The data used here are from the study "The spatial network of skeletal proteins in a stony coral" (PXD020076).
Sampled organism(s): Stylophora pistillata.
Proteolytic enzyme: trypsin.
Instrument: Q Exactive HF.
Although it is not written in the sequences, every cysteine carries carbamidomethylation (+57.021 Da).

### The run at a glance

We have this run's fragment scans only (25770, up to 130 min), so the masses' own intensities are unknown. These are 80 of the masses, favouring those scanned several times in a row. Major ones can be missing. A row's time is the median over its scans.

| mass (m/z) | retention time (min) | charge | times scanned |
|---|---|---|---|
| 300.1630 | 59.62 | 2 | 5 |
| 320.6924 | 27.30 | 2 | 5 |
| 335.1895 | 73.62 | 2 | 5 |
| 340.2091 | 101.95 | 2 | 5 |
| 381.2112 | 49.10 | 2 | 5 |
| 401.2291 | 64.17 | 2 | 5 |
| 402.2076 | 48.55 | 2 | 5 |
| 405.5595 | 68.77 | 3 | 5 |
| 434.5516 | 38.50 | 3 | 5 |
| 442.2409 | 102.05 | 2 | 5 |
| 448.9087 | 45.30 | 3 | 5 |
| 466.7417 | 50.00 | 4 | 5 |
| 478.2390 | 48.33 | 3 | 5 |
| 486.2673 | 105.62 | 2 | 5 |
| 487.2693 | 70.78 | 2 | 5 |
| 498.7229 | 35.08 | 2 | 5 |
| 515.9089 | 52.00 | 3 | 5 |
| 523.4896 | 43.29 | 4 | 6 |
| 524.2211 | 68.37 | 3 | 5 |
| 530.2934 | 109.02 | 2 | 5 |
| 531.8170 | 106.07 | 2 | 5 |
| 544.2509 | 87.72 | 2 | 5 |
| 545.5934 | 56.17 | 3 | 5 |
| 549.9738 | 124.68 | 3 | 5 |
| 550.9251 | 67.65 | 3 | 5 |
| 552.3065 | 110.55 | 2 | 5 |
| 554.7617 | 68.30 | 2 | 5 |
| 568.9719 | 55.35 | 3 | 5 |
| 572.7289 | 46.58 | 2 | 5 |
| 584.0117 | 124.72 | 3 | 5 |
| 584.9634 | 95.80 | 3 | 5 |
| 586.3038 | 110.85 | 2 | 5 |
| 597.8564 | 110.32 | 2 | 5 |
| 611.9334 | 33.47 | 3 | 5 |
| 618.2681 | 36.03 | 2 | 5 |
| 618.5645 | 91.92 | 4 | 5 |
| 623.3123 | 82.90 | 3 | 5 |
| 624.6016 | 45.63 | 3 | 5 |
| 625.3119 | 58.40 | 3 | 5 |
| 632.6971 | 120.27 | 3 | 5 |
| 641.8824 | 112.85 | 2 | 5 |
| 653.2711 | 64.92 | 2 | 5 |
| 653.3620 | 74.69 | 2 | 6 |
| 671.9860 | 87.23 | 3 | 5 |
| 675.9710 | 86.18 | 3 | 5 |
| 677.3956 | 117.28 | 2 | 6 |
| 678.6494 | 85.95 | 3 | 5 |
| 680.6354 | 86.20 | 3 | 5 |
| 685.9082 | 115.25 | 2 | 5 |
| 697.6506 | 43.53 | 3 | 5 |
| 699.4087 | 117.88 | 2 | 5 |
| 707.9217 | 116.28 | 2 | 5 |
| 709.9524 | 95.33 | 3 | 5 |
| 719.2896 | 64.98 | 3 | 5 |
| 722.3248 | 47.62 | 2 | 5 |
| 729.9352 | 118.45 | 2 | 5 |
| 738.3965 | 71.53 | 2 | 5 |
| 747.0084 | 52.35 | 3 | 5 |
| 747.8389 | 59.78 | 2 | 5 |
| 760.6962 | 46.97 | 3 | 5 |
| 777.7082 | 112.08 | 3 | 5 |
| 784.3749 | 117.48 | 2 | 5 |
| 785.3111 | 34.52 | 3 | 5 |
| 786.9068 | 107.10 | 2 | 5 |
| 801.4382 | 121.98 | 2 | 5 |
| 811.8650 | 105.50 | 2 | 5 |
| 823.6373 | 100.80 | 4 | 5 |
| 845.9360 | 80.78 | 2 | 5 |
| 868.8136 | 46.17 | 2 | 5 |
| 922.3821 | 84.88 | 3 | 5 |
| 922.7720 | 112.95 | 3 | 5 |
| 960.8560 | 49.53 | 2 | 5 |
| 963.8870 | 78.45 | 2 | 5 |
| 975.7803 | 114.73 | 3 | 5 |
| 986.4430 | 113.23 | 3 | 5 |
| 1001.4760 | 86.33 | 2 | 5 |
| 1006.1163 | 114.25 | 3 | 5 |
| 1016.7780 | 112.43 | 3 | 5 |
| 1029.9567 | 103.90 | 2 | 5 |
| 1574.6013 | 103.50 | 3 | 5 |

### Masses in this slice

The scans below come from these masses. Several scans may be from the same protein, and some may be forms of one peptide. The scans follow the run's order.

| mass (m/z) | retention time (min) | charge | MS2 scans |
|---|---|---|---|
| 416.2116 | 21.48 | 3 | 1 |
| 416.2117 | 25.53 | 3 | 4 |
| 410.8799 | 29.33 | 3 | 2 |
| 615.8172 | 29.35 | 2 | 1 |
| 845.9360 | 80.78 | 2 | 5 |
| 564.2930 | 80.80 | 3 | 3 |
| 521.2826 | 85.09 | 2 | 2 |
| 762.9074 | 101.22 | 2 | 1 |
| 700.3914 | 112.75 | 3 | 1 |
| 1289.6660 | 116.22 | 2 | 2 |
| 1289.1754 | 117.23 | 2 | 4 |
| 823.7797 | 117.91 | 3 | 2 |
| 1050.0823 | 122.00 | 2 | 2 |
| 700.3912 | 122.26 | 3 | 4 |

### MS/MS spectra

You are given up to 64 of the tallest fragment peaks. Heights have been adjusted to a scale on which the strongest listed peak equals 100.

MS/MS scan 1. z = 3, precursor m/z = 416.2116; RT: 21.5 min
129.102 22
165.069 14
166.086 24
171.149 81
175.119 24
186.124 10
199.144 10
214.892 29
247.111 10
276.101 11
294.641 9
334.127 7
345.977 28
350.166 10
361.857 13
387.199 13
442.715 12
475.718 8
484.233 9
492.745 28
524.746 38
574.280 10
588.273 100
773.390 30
Peak assignments: 175.12 y1; 588.27 y5; 294.64 y5^2; 773.39 y7; 387.20 y7^2; 524.75 y9^2; 350.17 y9^3; 574.28 y10^2; 199.14 b2; 442.72 y8-NH3^2; 492.75 y9-CH4SO^2; 171.15 a2; 186.12 internal-GK; 247.11 internal-VM[Oxidation]; 276.10 internal-M[Oxidation]Q
Leading candidate: VVM[Oxidation]QGKPNSN[Deamidated]R, 0.70 or VVM[Oxidation]QGKPN[Deamidated]SNR, 0.25
Same sequence; the site is what is uncertain.
Source protein: Hemicentin-1 (HMCN1, A0A2B4SKM3)

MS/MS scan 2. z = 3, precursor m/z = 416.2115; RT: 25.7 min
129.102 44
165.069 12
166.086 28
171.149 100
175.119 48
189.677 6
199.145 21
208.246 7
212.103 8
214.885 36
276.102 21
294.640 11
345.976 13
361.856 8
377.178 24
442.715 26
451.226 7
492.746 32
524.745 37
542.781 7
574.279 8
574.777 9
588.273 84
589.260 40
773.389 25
Peak assignments: 175.12 y1; 377.18 y3; 588.27 y5; 294.64 y5^2; 773.39 y7; 451.23 y8^2; 524.75 y9^2; 574.28 y10^2; 199.15 b2; 442.72 y8-NH3^2; 492.75 y9-CH4SO^2; 171.15 a2; 212.10 internal-PN; 276.10 internal-M[Oxidation]Q; 574.78 y10^2 M+1
Leading candidate: VVM[Oxidation]QGKPNSN[Deamidated]R, 0.98
Source protein: Hemicentin-1 (HMCN1, A0A2B4SKM3)

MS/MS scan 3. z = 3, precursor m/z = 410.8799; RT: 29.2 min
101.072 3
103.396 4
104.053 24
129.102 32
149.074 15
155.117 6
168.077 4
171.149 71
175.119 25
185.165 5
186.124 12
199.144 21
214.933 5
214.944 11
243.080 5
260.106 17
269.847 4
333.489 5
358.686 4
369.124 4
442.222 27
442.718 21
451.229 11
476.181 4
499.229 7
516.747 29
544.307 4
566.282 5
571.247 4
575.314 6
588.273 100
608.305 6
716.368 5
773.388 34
Against scan 2, this peptide measures about 15.99 Da lighter. Recurring here: scan 2's b2, y1, y5, y7 and y8^2. Moved by the same mass, divided by the ion's charge: scan 2's y9^2 to 516.75, y10^2 to 566.28.
Peak assignments: 175.12 y1; 588.27 y5; 716.37 y6; 358.69 y6^2; 773.39 y7; 451.23 y8^2; 516.75 y9^2; 566.28 y10^2; 199.14 b2; 571.25 y5-NH3; 442.22 y8-H2O^2; 442.72 y8-NH3^2; 171.15 a2; 186.12 internal-GK; 260.11 internal-MQ; 101.07 imm(Q); 104.05 imm(M)
Leading candidate: VVMQGKPNSN[Deamidated]R, 0.80 or VVMQGKPN[Deamidated]SNR, 0.15
Same sequence; the site is what is uncertain.
Source protein: Hemicentin-1 (HMCN1, A0A2B4SKM3)

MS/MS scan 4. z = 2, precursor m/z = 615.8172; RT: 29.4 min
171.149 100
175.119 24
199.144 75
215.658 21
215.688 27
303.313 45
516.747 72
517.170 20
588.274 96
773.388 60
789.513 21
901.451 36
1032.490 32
Against scan 2, this peptide measures about 15.99 Da lighter. Shared peaks include that scan's b2, y1, y5 and y7. Moved by the same mass, divided by the ion's charge: that scan's y9^2 to 516.75.
Peak assignments: 175.12 y1; 588.27 y5; 773.39 y7; 901.45 y8; 1032.49 y9; 516.75 y9^2; 199.14 b2; 171.15 a2
Leading candidate: VVMQGKPNSN[Deamidated]R, 0.85 or VVMQGKPN[Deamidated]SNR, 0.15
Same sequence; the site is what is uncertain.
Source protein: Hemicentin-1 (HMCN1, A0A2B4SKM3)

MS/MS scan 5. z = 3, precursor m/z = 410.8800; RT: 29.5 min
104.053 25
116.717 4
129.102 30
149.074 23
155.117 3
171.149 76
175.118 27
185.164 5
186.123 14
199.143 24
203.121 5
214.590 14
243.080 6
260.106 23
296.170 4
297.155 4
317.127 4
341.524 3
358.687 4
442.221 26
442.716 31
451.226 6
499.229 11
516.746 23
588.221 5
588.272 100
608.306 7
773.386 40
Same neutral mass as scan 4, in a different charge state and at about the same time. The peaks in common include scan 4's b2, y1, y5, y7 and y9^2.
Peak assignments: 175.12 y1; 588.27 y5; 358.69 y6^2; 773.39 y7; 451.23 y8^2; 516.75 y9^2; 199.14 b2; 442.22 y8-H2O^2; 442.72 y8-NH3^2; 171.15 a2; 186.12 internal-GK; 260.11 internal-MQ; 317.13 internal-MQG; 104.05 imm(M)
Leading candidate: VVMQGKPNSN[Deamidated]R, 0.75 or VVMQGKPN[Deamidated]SNR, 0.25
Same sequence; the site is what is uncertain.
Source protein: Hemicentin-1 (HMCN1, A0A2B4SKM3)

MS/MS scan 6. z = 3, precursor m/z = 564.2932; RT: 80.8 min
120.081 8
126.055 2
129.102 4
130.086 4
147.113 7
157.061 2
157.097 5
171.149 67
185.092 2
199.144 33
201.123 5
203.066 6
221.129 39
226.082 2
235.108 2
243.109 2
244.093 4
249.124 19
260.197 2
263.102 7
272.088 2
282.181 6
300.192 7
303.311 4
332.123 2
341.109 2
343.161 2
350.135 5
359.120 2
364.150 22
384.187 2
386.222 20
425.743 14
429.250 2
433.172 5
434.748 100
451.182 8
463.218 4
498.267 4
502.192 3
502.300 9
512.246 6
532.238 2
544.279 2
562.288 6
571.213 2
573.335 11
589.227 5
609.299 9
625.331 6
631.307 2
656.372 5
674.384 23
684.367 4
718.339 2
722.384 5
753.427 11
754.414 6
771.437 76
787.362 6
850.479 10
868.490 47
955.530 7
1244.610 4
Peak assignments: 147.11 y1; 260.20 y2; 502.30 y4; 573.34 y5; 674.38 y6; 771.44 y7; 386.22 y7^2; 868.49 y8; 434.75 y8^2; 955.53 y9; 1244.61 y12; 199.14 b2; 300.19 b3; 562.29 b5; 129.10 y1-H2O; 130.09 y1-NH3; 656.37 y6-H2O; 753.43 y7-H2O; 754.41 y7-NH3; 850.48 y8-H2O; 425.74 y8-H2O^2; 282.18 b3-H2O; 429.25 b4-H2O; 544.28 b5-H2O; 631.31 b6-H2O; 718.34 b7-H2O; 171.15 a2; 157.10 internal-SP-CO; 185.09 internal-SP; 201.12 internal-VT; 203.07 internal-N[Deamidated]S; 221.13 internal-TF-CO; 235.11 internal-FN[Deamidated]-CO; 243.11 internal-NQ; 249.12 internal-TF; 263.10 internal-FN[Deamidated]; 332.12 internal-FN[Deamidated]S-H2O; 350.14 internal-FN[Deamidated]S; 364.15 internal-TFN[Deamidated]; 384.19 internal-PTAN; 451.18 internal-TFN[Deamidated]S; 463.22 internal-VTFN[Deamidated]; 512.25 internal-PTANQ; 609.30 internal-PPTANQ; 625.33 internal-PTANQL; 120.08 imm(F)
Leading candidate: VVTFN[Deamidated]SSSPPTANQLK, 0.90
Source protein: Hemicentin-1 (HMCN1, A0A2B4SKM3)

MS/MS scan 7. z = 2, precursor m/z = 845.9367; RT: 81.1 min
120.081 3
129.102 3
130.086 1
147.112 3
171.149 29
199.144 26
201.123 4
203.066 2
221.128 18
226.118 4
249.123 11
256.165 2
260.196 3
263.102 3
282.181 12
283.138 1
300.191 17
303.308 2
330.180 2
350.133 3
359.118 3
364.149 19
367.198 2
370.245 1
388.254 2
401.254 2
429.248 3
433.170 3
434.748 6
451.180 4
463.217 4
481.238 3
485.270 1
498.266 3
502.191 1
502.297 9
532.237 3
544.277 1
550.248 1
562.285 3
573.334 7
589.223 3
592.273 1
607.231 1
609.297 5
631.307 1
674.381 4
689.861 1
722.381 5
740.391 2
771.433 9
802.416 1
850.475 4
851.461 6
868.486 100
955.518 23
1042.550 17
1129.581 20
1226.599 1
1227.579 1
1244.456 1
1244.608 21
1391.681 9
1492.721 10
The same neutral mass as scan 6, at another charge and at about the same time. Recurring here: scan 6's y4, y5, y6, y7, y8, y8^2, y9 and y12.
Peak assignments: 147.11 y1; 260.20 y2; 388.25 y3; 502.30 y4; 573.33 y5; 674.38 y6; 771.43 y7; 868.49 y8; 434.75 y8^2; 955.52 y9; 1042.55 y10; 1129.58 y11; 1244.61 y12; 1391.68 y13; 1492.72 y14; 199.14 b2; 300.19 b3; 562.29 b5; 129.10 y1-H2O; 130.09 y1-NH3; 370.25 y3-H2O; 485.27 y4-NH3; 850.48 y8-H2O; 851.46 y8-NH3; 1226.60 y12-H2O; 1227.58 y12-NH3; 282.18 b3-H2O; 429.25 b4-H2O; 544.28 b5-H2O; 631.31 b6-H2O; 171.15 a2; 201.12 internal-VT; 203.07 internal-N[Deamidated]S; 221.13 internal-TF-CO; 249.12 internal-TF; 263.10 internal-FN[Deamidated]; 350.13 internal-FN[Deamidated]S; 364.15 internal-TFN[Deamidated]; 367.20 internal-PPTA; 451.18 internal-TFN[Deamidated]S; 463.22 internal-VTFN[Deamidated]; 481.24 internal-PPTAN; 609.30 internal-PPTANQ; 120.08 imm(F)
Leading candidate: VVTFN[Deamidated]SSSPPTANQLK, 0.99
Source protein: Hemicentin-1 (HMCN1, A0A2B4SKM3)

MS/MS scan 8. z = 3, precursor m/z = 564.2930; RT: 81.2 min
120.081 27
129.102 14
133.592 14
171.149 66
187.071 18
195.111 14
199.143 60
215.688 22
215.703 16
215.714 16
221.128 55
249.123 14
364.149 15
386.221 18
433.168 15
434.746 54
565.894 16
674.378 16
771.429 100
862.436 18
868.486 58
The same precursor as scan 6 and at about the same time. Recurring here: that scan's b2, y6, y7, y7^2, y8 and y8^2.
Peak assignments: 674.38 y6; 771.43 y7; 386.22 y7^2; 868.49 y8; 434.75 y8^2; 199.14 b2; 129.10 y1-H2O; 171.15 a2; 195.11 internal-PP; 221.13 internal-TF-CO; 249.12 internal-TF; 364.15 internal-TFN[Deamidated]; 120.08 imm(F)
Leading candidate: VVTFN[Deamidated]SSSPPTANQLK, 0.80
Source protein: Hemicentin-1 (HMCN1, A0A2B4SKM3), if the peptide is right

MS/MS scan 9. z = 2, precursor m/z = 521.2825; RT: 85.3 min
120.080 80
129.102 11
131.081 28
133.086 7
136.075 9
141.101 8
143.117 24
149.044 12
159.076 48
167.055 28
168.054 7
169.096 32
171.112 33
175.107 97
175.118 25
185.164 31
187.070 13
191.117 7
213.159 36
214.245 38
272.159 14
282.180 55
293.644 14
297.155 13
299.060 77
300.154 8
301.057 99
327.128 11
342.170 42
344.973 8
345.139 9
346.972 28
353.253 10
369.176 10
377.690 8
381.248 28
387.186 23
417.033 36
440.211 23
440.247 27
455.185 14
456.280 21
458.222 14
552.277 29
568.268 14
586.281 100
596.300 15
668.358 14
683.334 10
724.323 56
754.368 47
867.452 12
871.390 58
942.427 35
Peak assignments: 175.11 y2; 456.28 y5; 159.08 b2; 272.16 b3; 387.19 b4; 458.22 b5; 586.28 b6; 683.33 b7; 754.37 b8; 867.45 b9; 369.18 b4-H2O; 440.21 b5-H2O; 568.27 b6-H2O; 131.08 a2; 282.18 internal-PAL; 297.16 internal-AQP; 300.15 internal-AID; 381.25 internal-PALV
Leading candidate: SAIDAQPALVG, 0.99
Source protein: Hemicentin-1 (HMCN1, A0A2B4SKM3)

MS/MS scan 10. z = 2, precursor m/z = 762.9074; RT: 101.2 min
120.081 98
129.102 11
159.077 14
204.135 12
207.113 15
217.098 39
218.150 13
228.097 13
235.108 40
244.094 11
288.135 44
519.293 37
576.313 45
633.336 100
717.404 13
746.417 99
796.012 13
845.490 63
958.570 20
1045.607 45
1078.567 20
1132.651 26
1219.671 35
Peak assignments: 218.15 y2; 519.29 y5; 576.31 y6; 633.34 y7; 746.42 y8; 845.49 y9; 958.57 y10; 1045.61 y11; 1219.67 y13; 235.11 b2; 129.10 y1-H2O; 217.10 b2-H2O; 288.14 b3-H2O; 207.11 a2; 159.08 internal-SA; 120.08 imm(F)
Leading candidate: FSASSSLVLGGPGFAK, 0.99
Source protein: Hemicentin-1 (HMCN1, A0A2B4SKM3)

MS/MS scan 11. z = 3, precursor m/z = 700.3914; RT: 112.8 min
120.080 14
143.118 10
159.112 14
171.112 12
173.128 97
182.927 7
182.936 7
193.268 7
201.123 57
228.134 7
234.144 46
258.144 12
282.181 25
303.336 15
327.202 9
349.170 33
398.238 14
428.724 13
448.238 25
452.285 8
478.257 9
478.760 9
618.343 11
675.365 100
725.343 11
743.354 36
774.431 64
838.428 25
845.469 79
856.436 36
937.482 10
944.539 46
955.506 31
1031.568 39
Peak assignments: 618.34 y6; 675.37 y7; 774.43 y8; 845.47 y9; 944.54 y10; 1031.57 y11; 201.12 b2; 743.35 b7; 856.44 b8; 955.51 b9; 725.34 b7-H2O; 838.43 b8-H2O; 173.13 a2; 143.12 internal-VA-CO; 171.11 internal-VA; 228.13 internal-AVG; 258.14 internal-SVA; 327.20 internal-VAVG; 398.24 internal-QGVL
Leading candidate: TVEEQGVLVISVAVGGVVDTK, 0.99
Source protein: Hemicentin-1 (HMCN1, A0A2B4SKM3)

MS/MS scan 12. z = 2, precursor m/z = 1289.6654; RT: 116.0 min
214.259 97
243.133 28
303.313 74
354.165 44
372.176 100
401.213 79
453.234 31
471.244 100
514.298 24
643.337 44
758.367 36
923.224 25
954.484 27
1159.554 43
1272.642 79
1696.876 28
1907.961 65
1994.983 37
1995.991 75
Peak assignments: 401.21 y3; 514.30 y4; 643.34 y5; 758.37 y6; 1159.55 y10; 1272.64 y11; 1696.88 y15; 1907.96 y17; 954.48 y17^2; 1994.98 y18; 243.13 b2; 372.18 b3; 471.24 b4; 354.17 b3-H2O; 453.23 b4-H2O; 1995.99 y18 M+1
Leading candidate: ELEVISPNPLDVISTNVN[Deamidated]EIPER, 0.99
Source protein: Hemicentin-1 (HMCN1, A0A2B4SKM3)

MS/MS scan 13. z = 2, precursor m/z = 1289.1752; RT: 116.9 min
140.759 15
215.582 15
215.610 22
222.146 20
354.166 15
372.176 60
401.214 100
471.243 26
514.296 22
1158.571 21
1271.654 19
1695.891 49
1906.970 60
Relative to scan 12, the neutral mass is about 0.98 Da lighter. Recurring here: that scan's b3, b4, y3 and y4. Shifted by that mass: that scan's y10 to 1158.57, y11 to 1271.65, y15 to 1695.89, y17 to 1906.97.
Peak assignments: 401.21 y3; 514.30 y4; 1158.57 y10; 1271.65 y11; 1695.89 y15; 1906.97 y17; 372.18 b3; 471.24 b4; 354.17 b3-H2O
Leading candidate: ELEVISPNPLDVISTNVNEIPER, 0.90
Source protein: Hemicentin-1 (HMCN1, A0A2B4SKM3)

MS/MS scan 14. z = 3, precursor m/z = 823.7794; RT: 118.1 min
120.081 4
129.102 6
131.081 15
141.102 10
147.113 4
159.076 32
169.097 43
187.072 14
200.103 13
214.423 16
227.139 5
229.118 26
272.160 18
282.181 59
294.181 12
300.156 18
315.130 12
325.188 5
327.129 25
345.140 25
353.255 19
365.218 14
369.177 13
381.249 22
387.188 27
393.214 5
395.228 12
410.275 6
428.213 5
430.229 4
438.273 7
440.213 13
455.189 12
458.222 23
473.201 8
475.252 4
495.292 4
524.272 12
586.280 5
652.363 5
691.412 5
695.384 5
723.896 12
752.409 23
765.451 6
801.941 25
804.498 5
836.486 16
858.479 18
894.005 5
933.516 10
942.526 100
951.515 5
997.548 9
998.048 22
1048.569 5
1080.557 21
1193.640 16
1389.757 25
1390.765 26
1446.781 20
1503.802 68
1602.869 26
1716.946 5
Compared with scan 9, the neutral mass is about 1427.77 Da heavier. Shared peaks include scan 9's b2, b3, b4, b5 and b6. Shifted by that mass: that scan's y2 to 1602.87 (y15 here).
Peak assignments: 147.11 y1; 294.18 y2; 395.23 y3; 524.27 y4; 652.36 y5; 765.45 y6; 836.49 y7; 951.52 y8; 1193.64 y10; 695.38 y12^2; 1446.78 y13; 723.90 y13^2; 1503.80 y14; 752.41 y14^2; 1602.87 y15; 801.94 y15^2; 858.48 y16^2; 894.01 y17^2; 942.53 y18^2; 159.08 b2; 272.16 b3; 387.19 b4; 458.22 b5; 586.28 b6; 1080.56 b12; 1389.76 b15; 129.10 y1-H2O; 997.55 y19-H2O^2; 998.05 y19-NH3^2; 369.18 b4-H2O; 440.21 b5-H2O; 131.08 a2; 430.23 a5; 141.10 internal-PA-CO; 169.10 internal-PA; 187.07 internal-DA; 200.10 internal-AQ; 229.12 internal-ID; 282.18 internal-PAL; 300.16 internal-AID; 315.13 internal-DAQ; 381.25 internal-PALV; 428.21 internal-IDAQ; 438.27 internal-PALVG; 495.29 internal-PALVGG; 120.08 imm(F); 1390.77 b15 M+1
Leading candidate: SAIDAQPALVGGPVLEDALKETFK, 0.99
Source protein: Hemicentin-1 (HMCN1, A0A2B4SKM3)

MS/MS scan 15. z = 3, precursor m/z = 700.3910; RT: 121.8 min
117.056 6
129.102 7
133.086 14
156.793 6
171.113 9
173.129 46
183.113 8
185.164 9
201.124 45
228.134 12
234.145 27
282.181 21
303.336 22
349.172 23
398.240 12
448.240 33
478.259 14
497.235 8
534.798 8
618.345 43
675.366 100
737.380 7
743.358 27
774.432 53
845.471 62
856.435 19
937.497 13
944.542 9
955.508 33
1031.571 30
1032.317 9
Same precursor as scan 11, but 9 min later. Shared peaks include that scan's b8, b9, y6, y7, y8, y9, y10 and y11.
Peak assignments: 618.35 y6; 675.37 y7; 774.43 y8; 845.47 y9; 944.54 y10; 1031.57 y11; 201.12 b2; 743.36 b7; 856.44 b8; 955.51 b9; 129.10 y1-H2O; 183.11 b2-H2O; 937.50 b9-H2O; 173.13 a2; 171.11 internal-VA; 228.13 internal-AVG; 398.24 internal-QGVL
Leading candidate: TVEEQGVLVISVAVGGVVDTK, 0.99
Source protein: Hemicentin-1 (HMCN1, A0A2B4SKM3)

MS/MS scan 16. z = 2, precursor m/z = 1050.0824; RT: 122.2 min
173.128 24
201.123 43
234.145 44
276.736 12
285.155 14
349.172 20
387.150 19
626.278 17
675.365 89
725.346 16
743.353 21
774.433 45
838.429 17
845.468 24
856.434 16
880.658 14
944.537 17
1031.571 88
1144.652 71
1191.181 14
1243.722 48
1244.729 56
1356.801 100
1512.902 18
Same neutral mass as scan 15, at another charge and at about the same time. Recurring here: scan 15's b2, b7, b8, y7, y8, y9, y10 and y11.
Peak assignments: 675.37 y7; 774.43 y8; 845.47 y9; 944.54 y10; 1031.57 y11; 1144.65 y12; 1243.72 y13; 1356.80 y14; 1512.90 y16; 201.12 b2; 743.35 b7; 856.43 b8; 626.28 b6-H2O; 725.35 b7-H2O; 838.43 b8-H2O; 173.13 a2; 285.16 internal-QGV; 387.15 internal-EEQ; 1244.73 y13 M+1
Leading candidate: TVEEQGVLVISVAVGGVVDTK, 0.99
Source protein: Hemicentin-1 (HMCN1, A0A2B4SKM3)

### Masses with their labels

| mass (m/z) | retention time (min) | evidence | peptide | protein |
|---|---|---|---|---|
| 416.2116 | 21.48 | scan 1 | VVM[Oxidation]QGKPNSN[Deamidated]R (site uncertain) | HMCN1 |
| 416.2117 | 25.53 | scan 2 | VVM[Oxidation]QGKPNSN[Deamidated]R | HMCN1 |
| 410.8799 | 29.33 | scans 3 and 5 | VVMQGKPNSN[Deamidated]R (site uncertain) | HMCN1 |
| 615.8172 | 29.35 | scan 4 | VVMQGKPNSN[Deamidated]R (site uncertain) | HMCN1 |
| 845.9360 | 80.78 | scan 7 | VVTFN[Deamidated]SSSPPTANQLK | HMCN1 |
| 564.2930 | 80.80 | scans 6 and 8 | VVTFN[Deamidated]SSSPPTANQLK | HMCN1 |
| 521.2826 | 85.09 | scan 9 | SAIDAQPALVG | HMCN1 |
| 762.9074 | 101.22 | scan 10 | FSASSSLVLGGPGFAK | HMCN1 |
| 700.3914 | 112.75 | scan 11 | TVEEQGVLVISVAVGGVVDTK | HMCN1 |
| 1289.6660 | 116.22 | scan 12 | ELEVISPNPLDVISTNVN[Deamidated]EIPER | HMCN1 |
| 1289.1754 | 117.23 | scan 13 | ELEVISPNPLDVISTNVNEIPER | HMCN1 |
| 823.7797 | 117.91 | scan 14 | SAIDAQPALVGGPVLEDALKETFK | HMCN1 |
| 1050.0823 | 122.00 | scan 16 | TVEEQGVLVISVAVGGVVDTK | HMCN1 |
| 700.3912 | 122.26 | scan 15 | TVEEQGVLVISVAVGGVVDTK | HMCN1 |

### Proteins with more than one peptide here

- Scans 1, 2, 3, 4, 5, 6, 7, 9, 10, 11, 12, 13, 14, 15 and 16: 7 peptides of Hemicentin-1 (HMCN1, A0A2B4SKM3). These scans cover residues 42-57, 88-98, 508-547 and 583-626 of its 1532 residues. Scan 8 may belong here too.